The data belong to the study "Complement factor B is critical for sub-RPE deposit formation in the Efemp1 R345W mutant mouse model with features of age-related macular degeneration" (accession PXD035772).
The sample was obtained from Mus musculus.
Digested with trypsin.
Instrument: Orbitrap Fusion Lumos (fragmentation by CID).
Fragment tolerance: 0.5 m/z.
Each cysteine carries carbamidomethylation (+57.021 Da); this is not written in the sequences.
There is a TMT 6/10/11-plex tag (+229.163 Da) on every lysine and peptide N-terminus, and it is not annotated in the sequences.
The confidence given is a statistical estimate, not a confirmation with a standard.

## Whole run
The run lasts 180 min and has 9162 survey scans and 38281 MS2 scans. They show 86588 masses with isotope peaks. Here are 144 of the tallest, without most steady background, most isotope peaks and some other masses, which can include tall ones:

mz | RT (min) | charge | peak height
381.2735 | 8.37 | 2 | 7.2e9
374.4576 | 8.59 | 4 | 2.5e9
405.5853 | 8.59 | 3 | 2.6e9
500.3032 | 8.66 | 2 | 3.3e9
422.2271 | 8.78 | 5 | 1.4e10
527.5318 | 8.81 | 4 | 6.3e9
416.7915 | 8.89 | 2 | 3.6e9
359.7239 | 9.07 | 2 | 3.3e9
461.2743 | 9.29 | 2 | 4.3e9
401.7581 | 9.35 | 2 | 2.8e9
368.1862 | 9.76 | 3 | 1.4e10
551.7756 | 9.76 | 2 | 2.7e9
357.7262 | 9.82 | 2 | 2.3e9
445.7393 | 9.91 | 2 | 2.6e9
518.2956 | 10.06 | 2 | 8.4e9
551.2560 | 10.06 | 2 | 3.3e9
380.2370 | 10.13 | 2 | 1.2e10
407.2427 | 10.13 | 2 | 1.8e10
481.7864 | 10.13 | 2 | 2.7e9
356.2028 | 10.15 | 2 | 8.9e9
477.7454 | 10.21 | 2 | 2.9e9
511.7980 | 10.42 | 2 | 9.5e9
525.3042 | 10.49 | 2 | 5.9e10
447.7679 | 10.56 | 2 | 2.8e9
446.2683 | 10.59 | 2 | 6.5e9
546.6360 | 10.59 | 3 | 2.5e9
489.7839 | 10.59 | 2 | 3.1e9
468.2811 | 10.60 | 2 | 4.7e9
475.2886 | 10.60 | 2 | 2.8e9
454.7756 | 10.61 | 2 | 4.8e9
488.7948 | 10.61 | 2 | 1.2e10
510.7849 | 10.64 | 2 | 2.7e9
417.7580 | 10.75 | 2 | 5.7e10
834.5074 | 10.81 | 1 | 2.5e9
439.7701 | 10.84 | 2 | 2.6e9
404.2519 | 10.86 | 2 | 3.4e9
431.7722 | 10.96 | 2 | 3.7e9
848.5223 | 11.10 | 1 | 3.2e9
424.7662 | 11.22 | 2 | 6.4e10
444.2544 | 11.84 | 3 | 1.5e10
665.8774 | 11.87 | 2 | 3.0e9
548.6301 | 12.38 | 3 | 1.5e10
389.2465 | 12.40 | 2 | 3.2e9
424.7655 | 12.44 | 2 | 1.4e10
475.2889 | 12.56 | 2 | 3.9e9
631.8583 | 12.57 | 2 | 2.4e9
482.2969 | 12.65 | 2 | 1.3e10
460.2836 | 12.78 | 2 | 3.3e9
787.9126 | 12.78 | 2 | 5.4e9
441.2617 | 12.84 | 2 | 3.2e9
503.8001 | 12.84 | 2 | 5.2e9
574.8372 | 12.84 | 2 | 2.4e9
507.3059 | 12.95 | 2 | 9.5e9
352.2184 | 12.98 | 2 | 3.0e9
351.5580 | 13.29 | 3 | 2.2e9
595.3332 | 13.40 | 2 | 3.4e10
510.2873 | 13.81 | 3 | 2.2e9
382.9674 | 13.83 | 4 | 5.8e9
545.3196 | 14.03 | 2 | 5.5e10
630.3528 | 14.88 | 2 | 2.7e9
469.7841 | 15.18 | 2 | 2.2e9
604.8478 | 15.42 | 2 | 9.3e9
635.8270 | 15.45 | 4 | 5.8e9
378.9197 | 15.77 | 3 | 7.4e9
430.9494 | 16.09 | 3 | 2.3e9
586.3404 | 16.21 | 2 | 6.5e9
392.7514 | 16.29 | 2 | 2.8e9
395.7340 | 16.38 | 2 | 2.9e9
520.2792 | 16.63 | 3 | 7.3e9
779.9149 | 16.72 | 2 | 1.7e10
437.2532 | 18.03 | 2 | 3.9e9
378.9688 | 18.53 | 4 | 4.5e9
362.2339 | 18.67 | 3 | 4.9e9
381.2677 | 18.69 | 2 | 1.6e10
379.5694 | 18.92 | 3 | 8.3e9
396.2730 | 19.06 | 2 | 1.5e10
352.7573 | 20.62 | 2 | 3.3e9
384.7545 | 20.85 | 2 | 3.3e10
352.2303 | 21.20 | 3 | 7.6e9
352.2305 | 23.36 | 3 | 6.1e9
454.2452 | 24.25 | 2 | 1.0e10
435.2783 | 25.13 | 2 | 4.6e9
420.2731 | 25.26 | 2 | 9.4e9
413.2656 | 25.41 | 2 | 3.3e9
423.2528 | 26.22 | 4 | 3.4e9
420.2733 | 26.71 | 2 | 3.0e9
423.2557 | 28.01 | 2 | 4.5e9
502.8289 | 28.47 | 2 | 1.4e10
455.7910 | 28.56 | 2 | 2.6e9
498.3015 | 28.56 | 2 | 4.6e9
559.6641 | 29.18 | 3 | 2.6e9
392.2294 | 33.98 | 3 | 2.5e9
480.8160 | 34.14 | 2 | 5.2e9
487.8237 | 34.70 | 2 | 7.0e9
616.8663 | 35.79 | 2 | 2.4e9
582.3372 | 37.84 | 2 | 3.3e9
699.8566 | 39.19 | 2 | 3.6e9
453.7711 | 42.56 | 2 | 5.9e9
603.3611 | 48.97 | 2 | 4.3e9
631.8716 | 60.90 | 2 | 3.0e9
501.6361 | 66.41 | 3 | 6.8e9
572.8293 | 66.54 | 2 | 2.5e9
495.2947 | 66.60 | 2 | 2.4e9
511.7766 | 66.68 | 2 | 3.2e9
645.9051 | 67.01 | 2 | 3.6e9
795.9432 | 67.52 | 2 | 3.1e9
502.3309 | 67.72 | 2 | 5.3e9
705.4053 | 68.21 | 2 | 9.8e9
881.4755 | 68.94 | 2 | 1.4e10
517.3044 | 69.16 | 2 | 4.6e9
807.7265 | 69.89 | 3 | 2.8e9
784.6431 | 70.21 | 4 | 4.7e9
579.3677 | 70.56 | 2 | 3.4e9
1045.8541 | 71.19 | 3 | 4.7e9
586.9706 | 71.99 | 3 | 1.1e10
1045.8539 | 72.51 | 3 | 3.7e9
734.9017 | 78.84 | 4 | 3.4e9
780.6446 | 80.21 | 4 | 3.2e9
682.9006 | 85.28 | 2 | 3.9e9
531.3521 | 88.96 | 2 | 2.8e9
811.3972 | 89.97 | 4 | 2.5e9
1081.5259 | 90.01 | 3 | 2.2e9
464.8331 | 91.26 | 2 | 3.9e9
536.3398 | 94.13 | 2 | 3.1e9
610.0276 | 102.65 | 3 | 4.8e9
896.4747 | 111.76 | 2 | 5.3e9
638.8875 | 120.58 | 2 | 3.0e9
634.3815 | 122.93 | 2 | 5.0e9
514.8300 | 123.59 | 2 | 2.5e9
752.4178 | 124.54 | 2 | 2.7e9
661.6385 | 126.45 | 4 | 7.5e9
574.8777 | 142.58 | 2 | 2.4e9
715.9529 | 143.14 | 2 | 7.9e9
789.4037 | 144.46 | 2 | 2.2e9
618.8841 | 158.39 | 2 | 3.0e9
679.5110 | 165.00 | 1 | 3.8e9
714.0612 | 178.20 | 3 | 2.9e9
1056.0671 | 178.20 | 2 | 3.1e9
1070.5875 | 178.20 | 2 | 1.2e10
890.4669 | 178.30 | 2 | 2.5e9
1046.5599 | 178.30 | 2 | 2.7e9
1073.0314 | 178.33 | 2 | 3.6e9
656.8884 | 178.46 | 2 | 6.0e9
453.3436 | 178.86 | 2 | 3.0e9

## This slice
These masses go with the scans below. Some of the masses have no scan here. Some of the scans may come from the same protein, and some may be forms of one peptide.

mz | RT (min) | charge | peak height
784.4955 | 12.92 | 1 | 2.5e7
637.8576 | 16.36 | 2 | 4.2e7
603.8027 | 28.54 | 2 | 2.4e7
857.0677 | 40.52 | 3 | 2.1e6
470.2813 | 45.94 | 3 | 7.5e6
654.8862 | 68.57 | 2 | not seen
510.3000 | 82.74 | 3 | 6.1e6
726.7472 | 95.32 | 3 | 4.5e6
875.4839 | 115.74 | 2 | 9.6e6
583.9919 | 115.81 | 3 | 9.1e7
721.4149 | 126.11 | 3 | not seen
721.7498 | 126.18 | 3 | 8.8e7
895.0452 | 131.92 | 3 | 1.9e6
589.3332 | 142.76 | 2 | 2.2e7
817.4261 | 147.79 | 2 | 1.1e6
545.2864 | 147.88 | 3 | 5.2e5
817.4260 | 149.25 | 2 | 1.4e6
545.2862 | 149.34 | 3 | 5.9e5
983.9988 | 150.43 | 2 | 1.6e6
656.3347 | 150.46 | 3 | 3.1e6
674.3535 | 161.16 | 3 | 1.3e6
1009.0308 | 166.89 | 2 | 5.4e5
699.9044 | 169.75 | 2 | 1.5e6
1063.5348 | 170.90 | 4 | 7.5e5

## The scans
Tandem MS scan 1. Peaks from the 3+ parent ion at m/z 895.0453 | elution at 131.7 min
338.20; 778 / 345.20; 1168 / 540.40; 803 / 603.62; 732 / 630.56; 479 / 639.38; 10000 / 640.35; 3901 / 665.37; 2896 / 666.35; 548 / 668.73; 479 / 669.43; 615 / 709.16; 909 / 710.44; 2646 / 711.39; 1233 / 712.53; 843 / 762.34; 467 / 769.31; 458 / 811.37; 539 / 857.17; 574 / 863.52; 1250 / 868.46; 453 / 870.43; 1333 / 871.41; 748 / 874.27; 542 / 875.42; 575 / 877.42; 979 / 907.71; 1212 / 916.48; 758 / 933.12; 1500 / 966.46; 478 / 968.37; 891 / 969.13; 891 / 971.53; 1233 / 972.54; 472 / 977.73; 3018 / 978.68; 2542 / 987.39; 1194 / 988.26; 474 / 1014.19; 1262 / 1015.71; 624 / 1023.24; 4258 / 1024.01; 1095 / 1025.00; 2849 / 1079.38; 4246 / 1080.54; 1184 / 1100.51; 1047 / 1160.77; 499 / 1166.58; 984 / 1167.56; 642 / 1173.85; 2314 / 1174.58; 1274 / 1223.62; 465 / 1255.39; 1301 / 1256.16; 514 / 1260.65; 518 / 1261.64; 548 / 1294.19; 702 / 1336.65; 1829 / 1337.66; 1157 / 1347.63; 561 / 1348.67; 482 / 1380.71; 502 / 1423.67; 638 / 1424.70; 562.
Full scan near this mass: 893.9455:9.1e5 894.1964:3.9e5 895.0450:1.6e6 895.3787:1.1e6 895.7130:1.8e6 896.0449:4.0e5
Peak identities: 338.20 -> y_2, 540.40 -> b_7^2, 639.38 -> y_5, 640.35 -> y_5 iso1, 665.37 -> b_3 or y_11-18^2, 710.44 -> y_6, 711.39 -> y_6 iso1, 762.34 -> b_4, 870.43 -> y_7, 871.41 -> y_7 iso1, 875.42 -> y_15-18^2, 907.71 -> b_14^2, 916.48 -> b_6, 971.53 -> y_8, 972.54 -> y_8 iso1, 987.39 -> b_15^2, 1014.19 -> b_16-18^2, 1023.24 -> b_16^2, 1079.38 -> b_7, 1080.54 -> b_7 iso1, 1100.51 -> y_9, 1166.58 -> b_8, 1167.56 -> b_8 iso1, 1173.85 -> b_19^2, 1223.62 -> b_9, 1255.39 -> b_20^2, 1260.65 -> y_10, 1336.65 -> b_10, 1337.66 -> b_10 iso1, 1347.63 -> y_11, 1348.67 -> y_11 iso1, 1423.67 -> b_11, 1424.70 -> b_11 iso1
Peptide candidates: {"CDCPPGYSGLSCETCAPGFYR": "99%"}
From: Laminin subunit alpha-2 (Lama2, Q60675)

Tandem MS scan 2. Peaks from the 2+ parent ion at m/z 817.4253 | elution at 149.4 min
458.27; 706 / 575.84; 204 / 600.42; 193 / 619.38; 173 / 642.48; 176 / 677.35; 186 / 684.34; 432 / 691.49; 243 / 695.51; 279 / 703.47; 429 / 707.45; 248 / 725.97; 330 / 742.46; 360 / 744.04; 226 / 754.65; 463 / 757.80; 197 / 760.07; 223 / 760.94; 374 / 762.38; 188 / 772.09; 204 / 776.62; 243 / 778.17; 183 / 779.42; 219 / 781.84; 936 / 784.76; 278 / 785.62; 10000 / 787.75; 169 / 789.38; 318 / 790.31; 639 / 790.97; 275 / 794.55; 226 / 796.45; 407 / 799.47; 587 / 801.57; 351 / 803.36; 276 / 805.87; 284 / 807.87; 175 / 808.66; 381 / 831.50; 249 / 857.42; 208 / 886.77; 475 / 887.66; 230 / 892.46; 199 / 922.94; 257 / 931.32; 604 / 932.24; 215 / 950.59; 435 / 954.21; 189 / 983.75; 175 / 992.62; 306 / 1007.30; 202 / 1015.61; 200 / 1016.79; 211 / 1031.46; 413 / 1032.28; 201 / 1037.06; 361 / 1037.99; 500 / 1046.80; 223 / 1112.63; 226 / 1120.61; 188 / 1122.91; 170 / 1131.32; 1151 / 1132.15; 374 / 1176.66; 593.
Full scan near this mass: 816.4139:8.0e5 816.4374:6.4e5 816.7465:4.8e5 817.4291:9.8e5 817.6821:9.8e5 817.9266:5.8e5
Peak identities: 458.27 -> y_4, 684.34 -> y_6, 785.62 -> b_5-18, 803.36 -> b_5, 831.50 -> y_7, 950.59 -> b_6, 1015.61 -> y_9, 1176.66 -> b_8
Peptide candidates: {"LM(+15.99)EALFPEGPER": "90%"}
From: Rho guanine nucleotide exchange factor 2 (Arhgef2, Q60875)

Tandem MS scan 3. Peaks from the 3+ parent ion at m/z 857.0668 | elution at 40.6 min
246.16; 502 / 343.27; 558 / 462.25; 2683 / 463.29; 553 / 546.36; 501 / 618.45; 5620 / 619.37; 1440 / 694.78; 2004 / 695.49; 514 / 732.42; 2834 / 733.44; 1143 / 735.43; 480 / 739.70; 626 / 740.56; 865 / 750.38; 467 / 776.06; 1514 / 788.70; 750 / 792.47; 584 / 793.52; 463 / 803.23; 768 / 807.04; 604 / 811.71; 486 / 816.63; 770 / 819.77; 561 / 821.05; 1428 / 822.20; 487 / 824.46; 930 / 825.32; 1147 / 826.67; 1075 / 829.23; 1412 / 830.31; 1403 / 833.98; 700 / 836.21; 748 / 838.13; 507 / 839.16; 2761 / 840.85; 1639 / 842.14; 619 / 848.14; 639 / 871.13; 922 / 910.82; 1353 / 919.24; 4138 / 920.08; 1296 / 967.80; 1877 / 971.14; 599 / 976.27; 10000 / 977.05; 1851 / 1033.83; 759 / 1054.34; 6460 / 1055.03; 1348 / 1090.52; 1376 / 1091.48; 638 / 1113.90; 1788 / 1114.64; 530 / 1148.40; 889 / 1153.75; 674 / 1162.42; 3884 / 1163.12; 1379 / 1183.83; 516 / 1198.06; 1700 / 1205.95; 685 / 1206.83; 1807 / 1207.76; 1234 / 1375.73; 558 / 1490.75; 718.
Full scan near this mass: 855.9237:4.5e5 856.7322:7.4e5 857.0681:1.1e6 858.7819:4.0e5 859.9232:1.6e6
Peak identities: 246.16 -> y_2, 343.27 -> b_1, 462.25 -> y_4, 463.29 -> y_4 iso1, 618.45 -> b_3, 619.37 -> b_3 iso1, 732.42 -> b_4, 733.44 -> b_4 iso1, 740.56 -> b_12^2, 871.13 -> y_17^2, 919.24 -> y_18^2, 976.27 -> y_19^2, 1054.34 -> b_18^2, 1090.52 -> y_10, 1091.48 -> y_10 iso1, 1113.90 -> y_21^2, 1153.75 -> b_20-18^2, 1162.42 -> b_20^2, 1198.06 -> b_21^2
Peptide candidates: {"LCDNPPPAN(+0.98)GGRPCQGADSEAR": "70%", "LCDNPPPANGGRPCQ(+0.98)GADSEAR": "10%", "other": "20%"}
From: Hemicentin-1 (Hmcn1, D3YXG0)

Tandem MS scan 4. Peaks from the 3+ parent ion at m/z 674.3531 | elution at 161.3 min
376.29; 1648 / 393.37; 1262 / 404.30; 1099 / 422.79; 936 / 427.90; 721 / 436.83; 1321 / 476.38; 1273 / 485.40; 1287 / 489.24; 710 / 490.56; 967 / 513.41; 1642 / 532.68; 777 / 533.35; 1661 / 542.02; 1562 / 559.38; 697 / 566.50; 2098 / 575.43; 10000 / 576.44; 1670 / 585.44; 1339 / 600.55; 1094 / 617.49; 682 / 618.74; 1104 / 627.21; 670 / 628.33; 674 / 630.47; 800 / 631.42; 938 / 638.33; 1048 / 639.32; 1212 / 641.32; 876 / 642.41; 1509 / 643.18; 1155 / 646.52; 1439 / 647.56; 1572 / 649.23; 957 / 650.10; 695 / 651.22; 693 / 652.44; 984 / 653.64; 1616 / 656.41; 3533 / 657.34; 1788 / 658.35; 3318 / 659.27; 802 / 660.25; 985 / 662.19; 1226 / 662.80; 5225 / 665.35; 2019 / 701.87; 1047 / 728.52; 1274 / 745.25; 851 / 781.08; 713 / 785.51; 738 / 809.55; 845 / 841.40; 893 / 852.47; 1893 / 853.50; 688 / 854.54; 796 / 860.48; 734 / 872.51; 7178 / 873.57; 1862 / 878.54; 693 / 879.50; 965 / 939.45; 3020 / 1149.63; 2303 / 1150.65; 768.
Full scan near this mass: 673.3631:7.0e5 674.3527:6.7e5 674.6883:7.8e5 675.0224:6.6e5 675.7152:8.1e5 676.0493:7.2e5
Peak identities: 404.30 -> y_3, 476.38 -> b_8-18^2, 485.40 -> a_3 or b_8^2, 513.41 -> b_3, 533.35 -> y_4, 542.02 -> b_9^2, 566.50 -> y_9-18^2, 575.43 -> y_9^2, 585.44 -> b_10^2, 600.55 -> b_4, 618.74 -> y_10^2, 647.56 -> y_11^2, 728.52 -> b_5, 745.25 -> b_12^2, 785.51 -> b_6, 809.55 -> b_13^2, 852.47 -> y_6, 853.50 -> y_6 iso1, 854.54 -> b_7-18, 872.51 -> b_7, 873.57 -> b_7 iso1, 939.45 -> y_7, 1149.63 -> y_9, 1150.65 -> y_9 iso1
Peptide candidates: {"GLLSQGSPLSW(+3.99)EETQR": "90%"}
From: Glutamate--cysteine ligase catalytic subunit (Gclc, P97494)

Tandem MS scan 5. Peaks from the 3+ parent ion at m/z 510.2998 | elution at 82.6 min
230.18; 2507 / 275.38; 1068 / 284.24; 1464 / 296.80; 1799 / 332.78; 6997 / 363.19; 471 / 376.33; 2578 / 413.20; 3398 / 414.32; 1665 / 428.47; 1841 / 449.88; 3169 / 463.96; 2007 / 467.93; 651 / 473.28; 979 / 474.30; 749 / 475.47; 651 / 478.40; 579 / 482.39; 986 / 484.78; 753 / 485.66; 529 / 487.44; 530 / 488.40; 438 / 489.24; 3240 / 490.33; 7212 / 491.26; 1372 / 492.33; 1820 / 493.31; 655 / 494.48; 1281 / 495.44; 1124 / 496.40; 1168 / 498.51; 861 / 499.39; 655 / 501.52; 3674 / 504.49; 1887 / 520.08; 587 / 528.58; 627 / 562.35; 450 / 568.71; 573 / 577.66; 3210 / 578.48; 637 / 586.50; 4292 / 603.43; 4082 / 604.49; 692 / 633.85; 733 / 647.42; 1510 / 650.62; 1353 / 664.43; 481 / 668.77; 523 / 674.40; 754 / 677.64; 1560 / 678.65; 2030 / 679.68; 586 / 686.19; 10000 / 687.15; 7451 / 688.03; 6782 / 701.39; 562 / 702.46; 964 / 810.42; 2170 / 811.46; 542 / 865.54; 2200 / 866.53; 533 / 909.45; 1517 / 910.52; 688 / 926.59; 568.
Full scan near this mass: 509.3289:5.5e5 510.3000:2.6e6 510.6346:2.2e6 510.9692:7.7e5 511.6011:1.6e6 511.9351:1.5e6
Peak identities: 275.38 -> b_2^2, 332.78 -> b_3^2, 376.33 -> y_1, 463.96 -> b_5^2, 473.28 -> y_2-17, 490.33 -> y_2, 491.26 -> y_2 iso1, 504.49 -> prec-18^3, 577.66 -> b_7^2, 603.43 -> y_3, 604.49 -> y_3 iso1, 647.42 -> b_3-17, 664.43 -> b_3, 702.46 -> y_4, 865.54 -> y_5, 866.53 -> y_5 iso1, 926.59 -> b_5
Peptide candidates: {"YRDYVINK": "99%"}
From: Plasma kallikrein (Klkb1, P26262)

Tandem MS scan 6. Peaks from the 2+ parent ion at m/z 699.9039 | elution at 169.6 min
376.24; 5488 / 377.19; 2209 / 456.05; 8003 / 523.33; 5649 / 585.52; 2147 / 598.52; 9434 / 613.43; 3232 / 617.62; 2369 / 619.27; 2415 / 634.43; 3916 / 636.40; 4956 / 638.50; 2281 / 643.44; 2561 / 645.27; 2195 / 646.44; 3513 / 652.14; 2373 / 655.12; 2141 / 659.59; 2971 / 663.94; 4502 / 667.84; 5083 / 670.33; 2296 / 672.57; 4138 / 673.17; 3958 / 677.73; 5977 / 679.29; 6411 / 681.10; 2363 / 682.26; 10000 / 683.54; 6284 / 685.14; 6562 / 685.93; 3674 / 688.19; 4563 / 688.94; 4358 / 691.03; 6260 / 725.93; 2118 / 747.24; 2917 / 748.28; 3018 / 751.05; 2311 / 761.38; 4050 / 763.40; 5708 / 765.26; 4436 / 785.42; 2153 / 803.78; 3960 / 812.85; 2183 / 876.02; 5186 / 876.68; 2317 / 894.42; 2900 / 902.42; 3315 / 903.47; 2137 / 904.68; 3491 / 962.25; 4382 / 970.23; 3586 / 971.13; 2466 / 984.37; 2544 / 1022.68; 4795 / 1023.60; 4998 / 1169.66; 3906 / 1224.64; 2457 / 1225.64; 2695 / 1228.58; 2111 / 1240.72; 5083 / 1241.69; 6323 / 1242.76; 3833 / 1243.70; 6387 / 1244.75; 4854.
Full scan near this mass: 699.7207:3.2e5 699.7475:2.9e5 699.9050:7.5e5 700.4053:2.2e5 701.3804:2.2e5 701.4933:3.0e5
Peak identities: 376.24 -> y_1, 523.33 -> y_2, 619.27 -> y_3-17, 634.43 -> b_4, 636.40 -> y_3, 691.03 -> prec-18^2, 763.40 -> b_5, 765.26 -> y_4, 876.68 -> b_6 or y_5-18, 894.42 -> y_5, 1022.68 -> y_7, 1023.60 -> b_7
Peptide candidates: {"FGAEELFK": "99%"}
From: Chromodomain-helicase-DNA-binding protein 1 (Chd1, P40201)

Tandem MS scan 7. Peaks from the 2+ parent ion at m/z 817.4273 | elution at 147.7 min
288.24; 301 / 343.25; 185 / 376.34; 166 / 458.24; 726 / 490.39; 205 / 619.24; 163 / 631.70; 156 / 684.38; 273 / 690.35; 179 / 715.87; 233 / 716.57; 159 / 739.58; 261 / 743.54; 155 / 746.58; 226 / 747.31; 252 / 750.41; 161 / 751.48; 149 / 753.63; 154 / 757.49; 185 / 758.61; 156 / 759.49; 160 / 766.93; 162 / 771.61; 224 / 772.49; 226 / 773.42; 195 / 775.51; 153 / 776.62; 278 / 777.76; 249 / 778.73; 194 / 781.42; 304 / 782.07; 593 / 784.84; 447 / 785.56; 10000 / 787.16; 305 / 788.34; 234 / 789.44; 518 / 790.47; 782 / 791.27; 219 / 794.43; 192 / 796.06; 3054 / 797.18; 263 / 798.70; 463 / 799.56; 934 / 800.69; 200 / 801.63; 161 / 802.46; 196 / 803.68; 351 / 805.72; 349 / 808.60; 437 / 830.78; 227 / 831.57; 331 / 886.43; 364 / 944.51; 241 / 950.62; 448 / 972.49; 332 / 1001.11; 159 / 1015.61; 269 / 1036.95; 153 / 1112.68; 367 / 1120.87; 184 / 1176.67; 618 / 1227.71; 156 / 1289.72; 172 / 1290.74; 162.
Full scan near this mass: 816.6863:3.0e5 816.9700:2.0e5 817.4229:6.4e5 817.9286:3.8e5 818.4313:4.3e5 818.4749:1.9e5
The same precursor as scan 2, but 2 min earlier. Shared peaks include that scan's b_5, b_6, b_8, y_4, y_6, y_7 and y_9.
Peak identities: 458.24 -> y_4, 490.39 -> b_2, 684.38 -> y_6, 785.56 -> b_5-18, 803.68 -> b_5, 808.60 -> prec-18^2, 831.57 -> y_7, 944.51 -> y_8, 950.62 -> b_6, 1015.61 -> y_9, 1176.67 -> b_8
Peptide candidates: {"LM(+15.99)EALFPEGPER": "98%"}
From: Rho guanine nucleotide exchange factor 2 (Arhgef2, Q60875)

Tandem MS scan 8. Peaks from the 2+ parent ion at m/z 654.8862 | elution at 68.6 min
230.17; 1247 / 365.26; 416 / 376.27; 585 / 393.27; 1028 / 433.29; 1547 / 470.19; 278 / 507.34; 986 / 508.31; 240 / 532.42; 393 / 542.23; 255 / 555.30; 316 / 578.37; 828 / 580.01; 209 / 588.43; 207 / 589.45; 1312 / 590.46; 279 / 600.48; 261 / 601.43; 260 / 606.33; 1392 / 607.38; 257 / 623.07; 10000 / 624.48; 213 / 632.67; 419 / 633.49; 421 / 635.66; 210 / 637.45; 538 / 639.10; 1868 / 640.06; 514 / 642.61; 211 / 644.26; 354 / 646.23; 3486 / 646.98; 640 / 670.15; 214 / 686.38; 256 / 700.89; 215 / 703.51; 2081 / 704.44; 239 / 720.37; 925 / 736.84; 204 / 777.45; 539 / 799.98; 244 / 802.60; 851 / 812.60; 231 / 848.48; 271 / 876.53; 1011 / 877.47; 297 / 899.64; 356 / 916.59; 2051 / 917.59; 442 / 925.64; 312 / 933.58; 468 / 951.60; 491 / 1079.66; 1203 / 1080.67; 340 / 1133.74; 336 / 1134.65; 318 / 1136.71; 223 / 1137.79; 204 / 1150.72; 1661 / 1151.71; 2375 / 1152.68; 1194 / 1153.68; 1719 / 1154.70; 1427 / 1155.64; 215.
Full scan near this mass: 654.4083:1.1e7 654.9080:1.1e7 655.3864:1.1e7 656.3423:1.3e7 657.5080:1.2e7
Peak identities: 365.26 -> a_1, 376.27 -> y_1, 393.27 -> b_1, 433.29 -> y_2, 507.34 -> b_2, 508.31 -> b_2 iso1, 532.42 -> y_3, 578.37 -> a_3, 588.43 -> b_3-18, 589.45 -> y_4, 590.46 -> y_4 iso1, 606.33 -> b_3, 607.38 -> b_3 iso1, 646.23 -> prec-18^2, 686.38 -> y_5-17, 703.51 -> y_5, 704.44 -> y_5 iso1, 720.37 -> b_4, 777.45 -> b_5, 802.60 -> y_6, 848.48 -> a_6, 876.53 -> b_6, 877.47 -> b_6 iso1, 899.64 -> y_7-17, 916.59 -> y_7, 917.59 -> y_7 iso1, 933.58 -> b_7
Peptide candidates: {"YNVNGVGK": "99%"}
From: Glia-derived nexin (Serpine2, Q07235)

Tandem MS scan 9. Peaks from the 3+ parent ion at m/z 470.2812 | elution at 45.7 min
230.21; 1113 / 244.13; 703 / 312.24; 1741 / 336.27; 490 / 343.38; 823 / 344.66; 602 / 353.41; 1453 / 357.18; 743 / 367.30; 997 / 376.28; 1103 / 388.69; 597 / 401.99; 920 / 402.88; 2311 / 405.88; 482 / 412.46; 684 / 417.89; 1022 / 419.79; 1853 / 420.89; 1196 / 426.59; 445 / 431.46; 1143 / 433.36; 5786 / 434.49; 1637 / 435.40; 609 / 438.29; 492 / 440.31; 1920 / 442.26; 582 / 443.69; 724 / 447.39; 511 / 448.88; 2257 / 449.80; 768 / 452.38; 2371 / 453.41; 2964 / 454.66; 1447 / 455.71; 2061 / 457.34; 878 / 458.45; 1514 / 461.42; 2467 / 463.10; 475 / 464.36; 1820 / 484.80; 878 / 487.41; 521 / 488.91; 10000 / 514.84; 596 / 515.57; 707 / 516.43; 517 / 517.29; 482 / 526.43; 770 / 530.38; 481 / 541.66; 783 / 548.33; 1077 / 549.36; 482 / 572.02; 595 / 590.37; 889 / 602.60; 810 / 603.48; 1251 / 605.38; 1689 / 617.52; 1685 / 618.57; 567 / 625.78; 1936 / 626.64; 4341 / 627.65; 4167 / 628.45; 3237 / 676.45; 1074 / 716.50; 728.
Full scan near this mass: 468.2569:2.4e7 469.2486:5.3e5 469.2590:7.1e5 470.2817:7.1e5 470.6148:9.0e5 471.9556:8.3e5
Peak identities: 367.30 -> b_4^2, 376.28 -> y_1, 402.88 -> b_5^2, 431.46 -> b_6^2, 433.36 -> y_2, 434.49 -> y_2 iso1, 464.36 -> prec-18^3, 487.41 -> b_2, 488.91 -> b_7^2, 530.38 -> y_3-18, 548.33 -> y_3, 549.36 -> y_3 iso1, 605.38 -> y_4, 676.45 -> y_5
Peptide candidates: {"RTFVAGDGK": "99%"}
From: Glia-derived nexin (Serpine2, Q07235)

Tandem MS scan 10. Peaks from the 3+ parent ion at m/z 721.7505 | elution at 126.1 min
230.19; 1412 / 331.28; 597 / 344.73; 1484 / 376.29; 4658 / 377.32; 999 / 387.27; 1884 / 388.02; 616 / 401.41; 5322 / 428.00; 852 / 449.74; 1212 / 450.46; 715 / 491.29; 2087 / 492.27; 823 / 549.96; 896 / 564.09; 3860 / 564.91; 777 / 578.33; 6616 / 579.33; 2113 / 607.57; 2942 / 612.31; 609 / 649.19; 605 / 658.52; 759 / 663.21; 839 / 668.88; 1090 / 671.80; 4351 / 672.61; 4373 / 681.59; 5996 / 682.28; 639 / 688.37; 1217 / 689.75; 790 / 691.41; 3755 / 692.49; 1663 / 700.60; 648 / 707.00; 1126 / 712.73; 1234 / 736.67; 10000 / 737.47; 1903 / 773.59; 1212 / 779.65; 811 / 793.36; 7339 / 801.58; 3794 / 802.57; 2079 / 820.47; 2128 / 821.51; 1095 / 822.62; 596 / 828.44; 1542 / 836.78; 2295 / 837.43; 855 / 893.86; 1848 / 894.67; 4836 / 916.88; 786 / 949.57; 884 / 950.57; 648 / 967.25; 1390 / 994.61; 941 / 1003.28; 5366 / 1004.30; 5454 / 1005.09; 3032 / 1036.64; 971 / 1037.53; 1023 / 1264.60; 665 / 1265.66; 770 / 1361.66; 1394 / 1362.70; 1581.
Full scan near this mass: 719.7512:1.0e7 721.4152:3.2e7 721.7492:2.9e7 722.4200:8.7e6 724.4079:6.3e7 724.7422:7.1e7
Peak identities: 331.28 -> b_1, 344.73 -> b_2^2, 376.29 -> y_1, 377.32 -> y_1 iso1, 401.41 -> b_3^2, 449.74 -> b_4^2, 491.29 -> y_2, 492.27 -> y_2 iso1, 564.09 -> b_6^2, 578.33 -> y_3, 579.33 -> y_3 iso1, 607.57 -> b_7^2, 671.80 -> b_8^2, 681.59 -> y_10^2, 688.37 -> b_2, 691.41 -> y_4, 692.49 -> y_4 iso1, 736.67 -> b_9^2, 773.59 -> a_3, 793.36 -> b_10^2, 801.58 -> b_3, 802.57 -> b_3 iso1, 820.47 -> y_5, 821.51 -> y_5 iso1, 836.78 -> b_11^2, 893.86 -> b_12^2, 916.88 -> y_12^2, 949.57 -> y_6, 950.57 -> y_6 iso1, 1036.64 -> y_7, 1264.60 -> y_9, 1361.66 -> y_10
Peptide candidates: {"TKLPPMSEELSDK selected as M+1": "99%"}
From: Laminin subunit alpha-2 (Lama2, Q60675)

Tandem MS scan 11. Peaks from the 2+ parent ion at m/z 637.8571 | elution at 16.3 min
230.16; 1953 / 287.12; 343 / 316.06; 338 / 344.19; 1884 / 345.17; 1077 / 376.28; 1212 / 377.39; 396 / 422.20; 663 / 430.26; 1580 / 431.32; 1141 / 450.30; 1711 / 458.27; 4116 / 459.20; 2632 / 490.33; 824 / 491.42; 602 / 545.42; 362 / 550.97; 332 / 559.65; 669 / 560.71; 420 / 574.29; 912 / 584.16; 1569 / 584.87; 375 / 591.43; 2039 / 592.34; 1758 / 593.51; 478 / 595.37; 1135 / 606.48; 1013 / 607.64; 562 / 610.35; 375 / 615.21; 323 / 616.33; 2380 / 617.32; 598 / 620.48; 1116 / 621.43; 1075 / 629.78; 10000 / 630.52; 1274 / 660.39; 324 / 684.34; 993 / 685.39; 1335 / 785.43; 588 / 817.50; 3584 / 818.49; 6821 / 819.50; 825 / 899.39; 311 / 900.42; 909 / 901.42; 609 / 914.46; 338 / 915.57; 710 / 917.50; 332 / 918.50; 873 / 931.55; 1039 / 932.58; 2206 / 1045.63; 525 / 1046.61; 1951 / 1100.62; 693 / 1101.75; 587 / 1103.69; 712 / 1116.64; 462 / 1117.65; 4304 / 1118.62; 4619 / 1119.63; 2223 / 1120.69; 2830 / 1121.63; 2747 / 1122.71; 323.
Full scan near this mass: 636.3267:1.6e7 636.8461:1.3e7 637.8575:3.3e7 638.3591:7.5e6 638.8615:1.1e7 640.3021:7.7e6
Peak identities: 344.19 -> b_1, 376.28 -> y_1, 377.39 -> y_1 iso1, 430.26 -> a_2, 458.27 -> b_2, 490.33 -> y_2, 574.29 -> y_3-17, 591.43 -> y_3, 629.78 -> prec-17^2, 684.34 -> b_4, 785.43 -> b_5, 817.50 -> y_5, 899.39 -> b_6, 914.46 -> y_6-17, 931.55 -> y_6
Peptide candidates: {"NNPETNK": "95%"}
From: Protein FAM3D (Fam3d, P97805)

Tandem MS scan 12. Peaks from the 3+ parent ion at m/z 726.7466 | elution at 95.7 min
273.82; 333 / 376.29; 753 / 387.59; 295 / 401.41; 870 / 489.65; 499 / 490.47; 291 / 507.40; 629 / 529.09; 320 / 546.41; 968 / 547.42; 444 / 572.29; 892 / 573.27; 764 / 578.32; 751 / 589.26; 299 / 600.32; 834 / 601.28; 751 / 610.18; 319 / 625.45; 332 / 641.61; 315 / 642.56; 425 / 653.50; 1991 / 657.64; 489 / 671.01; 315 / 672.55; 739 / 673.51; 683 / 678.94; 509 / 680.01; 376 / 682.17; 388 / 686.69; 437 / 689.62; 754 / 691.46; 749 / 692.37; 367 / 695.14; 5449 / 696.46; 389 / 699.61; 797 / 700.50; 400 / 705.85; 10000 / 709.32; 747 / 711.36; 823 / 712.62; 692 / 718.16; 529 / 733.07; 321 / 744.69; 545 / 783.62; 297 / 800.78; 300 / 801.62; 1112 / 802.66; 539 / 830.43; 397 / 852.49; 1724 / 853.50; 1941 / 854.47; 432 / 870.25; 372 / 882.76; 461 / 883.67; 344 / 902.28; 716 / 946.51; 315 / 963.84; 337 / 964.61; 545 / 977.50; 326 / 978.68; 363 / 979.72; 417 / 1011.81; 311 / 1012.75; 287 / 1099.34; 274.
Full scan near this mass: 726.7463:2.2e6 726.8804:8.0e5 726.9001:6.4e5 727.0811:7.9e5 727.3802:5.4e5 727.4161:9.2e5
Peak identities: 376.29 -> y_1, 401.41 -> b_3^2, 572.29 -> b_6^2, 578.32 -> y_3, 691.46 -> y_4, 692.37 -> y_4 iso1, 783.62 -> b_3-18, 801.62 -> b_3, 802.66 -> b_3 iso1, 978.68 -> b_5-17
Peptide candidates: {"TKLPPM(+15.99)SEELSDK": "95%"}
From: Laminin subunit alpha-2 (Lama2, Q60675)

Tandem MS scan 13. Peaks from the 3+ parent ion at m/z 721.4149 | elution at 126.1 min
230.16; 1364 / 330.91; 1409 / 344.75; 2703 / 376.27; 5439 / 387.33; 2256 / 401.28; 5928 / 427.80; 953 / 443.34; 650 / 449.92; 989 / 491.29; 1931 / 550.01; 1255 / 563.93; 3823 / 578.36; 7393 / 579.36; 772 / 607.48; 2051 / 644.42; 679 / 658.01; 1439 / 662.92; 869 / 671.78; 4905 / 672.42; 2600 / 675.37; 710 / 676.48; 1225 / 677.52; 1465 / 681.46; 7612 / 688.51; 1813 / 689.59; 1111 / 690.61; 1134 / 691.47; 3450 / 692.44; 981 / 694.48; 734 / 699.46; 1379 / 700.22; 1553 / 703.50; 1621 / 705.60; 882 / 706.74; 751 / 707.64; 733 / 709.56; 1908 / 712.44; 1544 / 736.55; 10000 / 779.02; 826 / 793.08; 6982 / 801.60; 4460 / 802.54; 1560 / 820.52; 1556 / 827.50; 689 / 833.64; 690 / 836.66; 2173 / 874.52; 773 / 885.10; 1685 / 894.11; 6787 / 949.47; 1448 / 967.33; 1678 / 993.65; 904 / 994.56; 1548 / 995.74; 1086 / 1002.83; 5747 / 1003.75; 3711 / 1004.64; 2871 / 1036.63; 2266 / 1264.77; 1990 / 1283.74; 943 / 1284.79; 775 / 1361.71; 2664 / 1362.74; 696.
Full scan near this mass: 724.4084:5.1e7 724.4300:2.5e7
Compared with scan 12, the neutral mass is about 16.00 Da lighter. The peaks in common include scan 12's b_3, b_3^2, y_1, y_3 and y_4. Moved by the same mass, divided by the ion's charge: scan 12's b_6^2 to 563.93.
Peak identities: 344.75 -> b_2^2, 376.27 -> y_1, 401.28 -> b_3^2, 449.92 -> b_4^2, 491.29 -> y_2, 563.93 -> b_6^2, 578.36 -> y_3, 579.36 -> y_3 iso1, 607.48 -> b_7^2, 662.92 -> b_8-18^2, 671.78 -> b_8^2, 681.46 -> y_10^2, 688.51 -> b_2, 691.47 -> y_4, 692.44 -> y_4 iso1, 736.55 -> b_9^2, 793.08 -> b_10^2, 801.60 -> b_3, 802.54 -> b_3 iso1, 820.52 -> y_5, 827.50 -> b_11-18^2, 836.66 -> b_11^2, 885.10 -> b_12-18^2, 894.11 -> b_12^2, 949.47 -> y_6, 1036.63 -> y_7, 1264.77 -> y_9, 1361.71 -> y_10, 1362.74 -> y_10 iso1
Peptide candidates: {"TKLPPMSEELSDK": "99%"}
From: Laminin subunit alpha-2 (Lama2, Q60675)

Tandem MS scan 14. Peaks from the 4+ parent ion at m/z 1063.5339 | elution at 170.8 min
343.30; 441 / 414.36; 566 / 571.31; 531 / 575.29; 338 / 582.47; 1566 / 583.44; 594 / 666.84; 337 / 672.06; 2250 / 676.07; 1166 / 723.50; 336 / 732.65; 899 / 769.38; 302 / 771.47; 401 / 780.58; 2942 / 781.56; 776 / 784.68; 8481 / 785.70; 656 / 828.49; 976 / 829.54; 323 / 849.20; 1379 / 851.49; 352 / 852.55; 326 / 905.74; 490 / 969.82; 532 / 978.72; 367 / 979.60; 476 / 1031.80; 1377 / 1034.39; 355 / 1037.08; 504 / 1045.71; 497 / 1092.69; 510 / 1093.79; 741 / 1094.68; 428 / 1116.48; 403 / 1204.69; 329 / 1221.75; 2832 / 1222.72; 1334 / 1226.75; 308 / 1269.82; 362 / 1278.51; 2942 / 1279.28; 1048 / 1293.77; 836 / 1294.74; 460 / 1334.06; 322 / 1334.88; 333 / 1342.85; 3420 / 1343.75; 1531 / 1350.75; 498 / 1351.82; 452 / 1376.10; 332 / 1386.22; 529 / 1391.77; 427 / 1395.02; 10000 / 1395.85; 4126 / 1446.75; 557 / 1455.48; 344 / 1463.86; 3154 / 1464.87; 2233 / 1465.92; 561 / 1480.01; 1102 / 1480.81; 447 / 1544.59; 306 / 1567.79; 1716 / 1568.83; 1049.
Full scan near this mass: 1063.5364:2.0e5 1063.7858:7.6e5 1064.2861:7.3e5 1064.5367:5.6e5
Peak identities: 343.30 -> b_1, 414.36 -> b_2, 575.29 -> y_5, 582.47 -> b_4, 583.44 -> b_4 iso1, 672.06 -> y_12^2, 676.07 -> b_12^2, 732.65 -> b_13^2, 771.47 -> y_7, 780.58 -> b_6, 781.56 -> b_6 iso1, 784.68 -> y_14^2, 828.49 -> y_8, 829.54 -> y_8 iso1, 849.20 -> y_15^2, 978.72 -> b_8, 1037.08 -> b_18^2, 1116.48 -> y_10, 1221.75 -> b_21^2, 1278.51 -> b_22^2, 1293.77 -> b_11, 1294.74 -> b_11 iso1, 1342.85 -> b_23^2, 1350.75 -> b_12, 1351.82 -> b_12 iso1, 1395.02 -> y_24^2, 1455.48 -> b_25^2, 1463.86 -> b_13, 1464.87 -> b_13 iso1, 1480.01 -> y_26^2, 1544.59 -> y_27^2, 1567.79 -> y_14, 1568.83 -> y_14 iso1
Peptide candidates: {"IAPAPTPTDAEGLPQQQQLQQLEPQPECQGPVEAEAR": "99%"}
From: Protein phosphatase 1 regulatory subunit 3F (Ppp1r3f, Q9JIG4)

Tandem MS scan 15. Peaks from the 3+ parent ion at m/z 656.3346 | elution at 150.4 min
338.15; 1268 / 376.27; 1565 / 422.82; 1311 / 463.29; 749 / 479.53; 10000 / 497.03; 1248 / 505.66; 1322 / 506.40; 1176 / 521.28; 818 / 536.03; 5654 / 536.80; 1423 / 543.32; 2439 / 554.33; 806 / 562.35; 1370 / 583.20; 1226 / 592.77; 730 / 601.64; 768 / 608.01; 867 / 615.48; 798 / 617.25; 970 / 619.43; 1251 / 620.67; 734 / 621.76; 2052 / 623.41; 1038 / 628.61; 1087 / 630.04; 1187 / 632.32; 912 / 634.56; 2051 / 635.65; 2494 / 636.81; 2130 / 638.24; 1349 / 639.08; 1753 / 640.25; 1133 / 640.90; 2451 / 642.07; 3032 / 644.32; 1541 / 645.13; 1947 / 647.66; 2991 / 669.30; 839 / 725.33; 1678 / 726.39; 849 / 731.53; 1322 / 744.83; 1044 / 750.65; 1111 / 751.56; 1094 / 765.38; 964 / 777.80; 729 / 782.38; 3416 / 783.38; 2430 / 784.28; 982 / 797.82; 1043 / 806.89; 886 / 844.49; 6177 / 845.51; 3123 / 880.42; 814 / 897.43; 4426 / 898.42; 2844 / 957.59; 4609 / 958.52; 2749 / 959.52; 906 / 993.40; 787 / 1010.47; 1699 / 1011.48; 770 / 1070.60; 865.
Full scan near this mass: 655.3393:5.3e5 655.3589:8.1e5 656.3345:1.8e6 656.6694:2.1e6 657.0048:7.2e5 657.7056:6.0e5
Peak identities: 338.15 -> y_2, 479.53 -> b_7^2, 536.03 -> b_8^2, 554.33 -> y_4, 562.35 -> y_10^2, 725.33 -> y_6, 726.39 -> y_6 iso1, 765.38 -> y_7-17, 782.38 -> y_7, 844.49 -> b_6, 845.51 -> b_6 iso1, 897.43 -> y_8, 898.42 -> y_8 iso1, 957.59 -> b_7, 958.52 -> b_7 iso1, 993.40 -> y_9-17, 1010.47 -> y_9, 1011.48 -> y_9 iso1, 1070.60 -> b_8
Peptide candidates: {"LDTGDIIIDGGNSEYR": "99%"}
From: 6-phosphogluconate dehydrogenase, decarboxylating (Pgd, Q9DCD0)

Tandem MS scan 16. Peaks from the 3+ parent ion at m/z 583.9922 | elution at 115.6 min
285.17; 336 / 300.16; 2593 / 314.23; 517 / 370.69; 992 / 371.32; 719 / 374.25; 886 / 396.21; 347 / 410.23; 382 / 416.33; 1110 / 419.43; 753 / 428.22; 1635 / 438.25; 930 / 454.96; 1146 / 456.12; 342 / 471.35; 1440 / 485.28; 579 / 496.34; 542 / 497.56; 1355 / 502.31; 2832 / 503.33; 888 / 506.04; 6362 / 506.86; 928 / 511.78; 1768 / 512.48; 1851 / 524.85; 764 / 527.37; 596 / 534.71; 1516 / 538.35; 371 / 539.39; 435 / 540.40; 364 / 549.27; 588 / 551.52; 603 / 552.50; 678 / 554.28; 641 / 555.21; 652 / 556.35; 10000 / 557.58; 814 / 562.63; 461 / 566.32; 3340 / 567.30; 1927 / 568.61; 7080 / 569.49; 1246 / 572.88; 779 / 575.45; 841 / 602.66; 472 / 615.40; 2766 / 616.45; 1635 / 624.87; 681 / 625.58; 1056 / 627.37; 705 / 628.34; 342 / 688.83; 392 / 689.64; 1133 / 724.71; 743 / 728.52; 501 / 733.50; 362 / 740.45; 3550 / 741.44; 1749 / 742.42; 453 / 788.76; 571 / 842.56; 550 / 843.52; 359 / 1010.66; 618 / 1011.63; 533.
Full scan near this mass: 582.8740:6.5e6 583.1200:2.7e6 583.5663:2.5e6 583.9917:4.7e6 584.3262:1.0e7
Peak identities: 285.17 -> y_2-18, 370.69 -> b_4^2, 374.25 -> y_3, 454.96 -> b_6^2, 485.28 -> y_4-17, 496.34 -> b_2, 502.31 -> y_4, 503.33 -> y_4 iso1, 506.04 -> y_9^2, 511.78 -> b_7^2, 562.63 -> y_10^2, 568.61 -> b_8^2, 615.40 -> y_5, 624.87 -> b_9^2, 627.37 -> b_3, 628.34 -> b_3 iso1, 728.52 -> y_6, 740.45 -> b_4, 741.44 -> b_4 iso1, 842.56 -> y_7, 843.52 -> y_7 iso1, 1010.66 -> y_9
Peptide candidates: {"HEMLPANLIQAQR": "99%"}
From: 6-phosphogluconate dehydrogenase, decarboxylating (Pgd, Q9DCD0)

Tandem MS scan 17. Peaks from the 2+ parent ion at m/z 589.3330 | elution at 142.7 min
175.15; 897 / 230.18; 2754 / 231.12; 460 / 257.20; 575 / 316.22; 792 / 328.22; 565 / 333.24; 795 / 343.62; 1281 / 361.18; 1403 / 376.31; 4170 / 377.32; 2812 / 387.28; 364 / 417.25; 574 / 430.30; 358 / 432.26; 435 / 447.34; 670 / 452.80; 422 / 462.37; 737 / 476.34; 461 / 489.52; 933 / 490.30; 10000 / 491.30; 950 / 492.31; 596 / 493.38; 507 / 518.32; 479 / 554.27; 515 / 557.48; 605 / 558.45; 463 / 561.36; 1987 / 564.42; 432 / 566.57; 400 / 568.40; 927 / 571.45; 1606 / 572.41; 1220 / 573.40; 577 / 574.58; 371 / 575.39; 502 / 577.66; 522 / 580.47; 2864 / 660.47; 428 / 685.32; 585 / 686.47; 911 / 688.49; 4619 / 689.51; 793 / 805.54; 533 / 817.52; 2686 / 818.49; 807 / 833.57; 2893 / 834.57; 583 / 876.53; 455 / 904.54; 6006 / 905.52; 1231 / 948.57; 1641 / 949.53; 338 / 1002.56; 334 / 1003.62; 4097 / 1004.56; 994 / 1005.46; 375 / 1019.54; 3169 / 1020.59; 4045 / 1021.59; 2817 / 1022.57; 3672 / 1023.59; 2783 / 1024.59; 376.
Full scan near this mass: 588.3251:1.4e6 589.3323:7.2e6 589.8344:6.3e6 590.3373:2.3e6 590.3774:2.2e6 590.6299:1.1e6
Peak identities: 175.15 -> y_1, 257.20 -> y_2-17, 328.22 -> y_3-17, 333.24 -> a_1, 361.18 -> b_1, 462.37 -> a_2, 490.30 -> b_2, 491.30 -> b_2 iso1, 561.36 -> a_3, 571.45 -> b_3-18, 580.47 -> prec-18^2, 686.47 -> b_4, 688.49 -> y_6, 689.51 -> y_6 iso1, 805.54 -> a_5, 817.52 -> y_7, 818.49 -> y_7 iso1, 833.57 -> b_5, 834.57 -> b_5 iso1, 876.53 -> a_6, 904.54 -> b_6, 905.52 -> b_6 iso1, 1003.62 -> b_7, 1004.56 -> b_7 iso1
Peptide candidates: {"MEVPFAVR": "98%"}
From: Glia-derived nexin (Serpine2, Q07235)

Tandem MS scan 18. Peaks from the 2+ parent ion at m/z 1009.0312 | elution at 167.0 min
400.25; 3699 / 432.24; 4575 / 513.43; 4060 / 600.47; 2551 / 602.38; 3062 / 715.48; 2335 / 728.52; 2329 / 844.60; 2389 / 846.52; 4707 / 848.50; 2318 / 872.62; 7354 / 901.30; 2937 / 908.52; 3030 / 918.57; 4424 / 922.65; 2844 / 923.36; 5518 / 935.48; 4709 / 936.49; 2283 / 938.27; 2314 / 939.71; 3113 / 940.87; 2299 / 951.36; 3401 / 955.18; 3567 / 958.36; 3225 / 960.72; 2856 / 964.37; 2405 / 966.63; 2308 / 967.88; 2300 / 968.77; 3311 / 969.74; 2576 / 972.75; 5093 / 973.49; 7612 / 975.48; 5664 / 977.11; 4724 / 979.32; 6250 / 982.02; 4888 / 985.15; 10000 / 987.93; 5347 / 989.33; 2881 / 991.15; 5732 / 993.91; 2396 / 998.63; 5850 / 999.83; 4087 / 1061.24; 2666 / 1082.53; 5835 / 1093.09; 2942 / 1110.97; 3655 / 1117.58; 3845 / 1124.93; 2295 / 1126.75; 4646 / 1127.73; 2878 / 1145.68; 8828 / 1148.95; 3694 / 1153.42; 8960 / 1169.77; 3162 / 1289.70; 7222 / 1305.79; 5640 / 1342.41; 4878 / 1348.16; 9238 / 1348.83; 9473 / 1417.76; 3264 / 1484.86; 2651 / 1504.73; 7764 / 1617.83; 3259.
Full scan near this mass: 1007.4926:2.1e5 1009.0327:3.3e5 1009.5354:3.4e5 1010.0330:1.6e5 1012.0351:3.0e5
Against scan 4, this peptide measures about 3.99 Da lighter. The peaks in common include that scan's b_3, b_4, b_5 and b_7. Moved by the same mass: that scan's y_6 to 848.50, y_7 to 935.48, y_9 to 1145.68.
Peak identities: 400.25 -> b_2, 513.43 -> b_3, 600.47 -> b_4, 728.52 -> b_5, 844.60 -> a_7, 848.50 -> y_6, 872.62 -> b_7, 935.48 -> y_7, 936.49 -> y_7 iso1, 1145.68 -> y_9, 1169.77 -> b_10, 1289.70 -> y_11, 1417.76 -> y_12, 1484.86 -> b_12, 1504.73 -> y_13, 1617.83 -> y_14
Peptide candidates: {"GLLSQGSPLSWEETQR": "99%"}
From: Glutamate--cysteine ligase catalytic subunit (Gclc, P97494)

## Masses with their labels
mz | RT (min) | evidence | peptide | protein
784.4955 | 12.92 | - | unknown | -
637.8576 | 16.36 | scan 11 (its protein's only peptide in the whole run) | NNPETNK | Fam3d (rests on one peptide)
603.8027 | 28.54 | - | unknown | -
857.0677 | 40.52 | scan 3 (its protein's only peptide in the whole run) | LCDNPPPAN(+0.98)GGRPCQGADSEAR (uncertain) | Hmcn1 (rests on one peptide)
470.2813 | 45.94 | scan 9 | RTFVAGDGK | Serpine2
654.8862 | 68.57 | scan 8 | YNVNGVGK | Serpine2
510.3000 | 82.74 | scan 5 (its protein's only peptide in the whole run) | YRDYVINK | Klkb1 (rests on one peptide)
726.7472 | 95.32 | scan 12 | TKLPPM(+15.99)SEELSDK | Lama2
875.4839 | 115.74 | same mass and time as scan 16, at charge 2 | HEMLPANLIQAQR | Pgd
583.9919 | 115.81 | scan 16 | HEMLPANLIQAQR | Pgd
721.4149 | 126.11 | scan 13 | TKLPPMSEELSDK | Lama2
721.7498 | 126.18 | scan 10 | TKLPPMSEELSDK selected as M+1 | Lama2
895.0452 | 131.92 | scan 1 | CDCPPGYSGLSCETCAPGFYR | Lama2
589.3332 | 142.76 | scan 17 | MEVPFAVR | Serpine2
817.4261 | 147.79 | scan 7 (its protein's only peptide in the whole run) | LM(+15.99)EALFPEGPER | Arhgef2 (rests on one peptide)
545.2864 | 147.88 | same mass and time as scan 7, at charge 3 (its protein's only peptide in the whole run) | LM(+15.99)EALFPEGPER | Arhgef2 (rests on one peptide)
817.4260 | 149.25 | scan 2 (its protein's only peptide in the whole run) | LM(+15.99)EALFPEGPER | Arhgef2 (rests on one peptide)
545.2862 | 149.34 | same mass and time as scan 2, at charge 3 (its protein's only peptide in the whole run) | LM(+15.99)EALFPEGPER | Arhgef2 (rests on one peptide)
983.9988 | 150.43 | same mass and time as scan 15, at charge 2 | LDTGDIIIDGGNSEYR | Pgd
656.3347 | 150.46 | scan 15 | LDTGDIIIDGGNSEYR | Pgd
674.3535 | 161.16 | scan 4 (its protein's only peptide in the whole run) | GLLSQGSPLSW(+3.99)EETQR | Gclc (rests on one peptide)
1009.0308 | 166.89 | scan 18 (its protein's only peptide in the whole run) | GLLSQGSPLSWEETQR | Gclc (rests on one peptide)
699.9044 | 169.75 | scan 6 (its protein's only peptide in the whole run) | FGAEELFK | Chd1 (rests on one peptide)
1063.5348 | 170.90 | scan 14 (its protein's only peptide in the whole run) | IAPAPTPTDAEGLPQQQQLQQLEPQPECQGPVEAEAR | Ppp1r3f (rests on one peptide)

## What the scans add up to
- Scans 1, 10, 12 and 13: 2 peptides of Laminin subunit alpha-2 (Lama2, Q60675). These scans cover residues 1376-1396 and 1857-1869 of its 3118 residues.
- Scans 8, 9 and 17: 3 peptides of Glia-derived nexin (Serpine2, Q07235). These scans cover residues 83-90, 122-129 and 205-213 of its 397 residues.
- Scans 15 and 16: 2 peptides of 6-phosphogluconate dehydrogenase, decarboxylating (Pgd, Q9DCD0). These scans cover residues 92-107 and 435-447 of its 483 residues.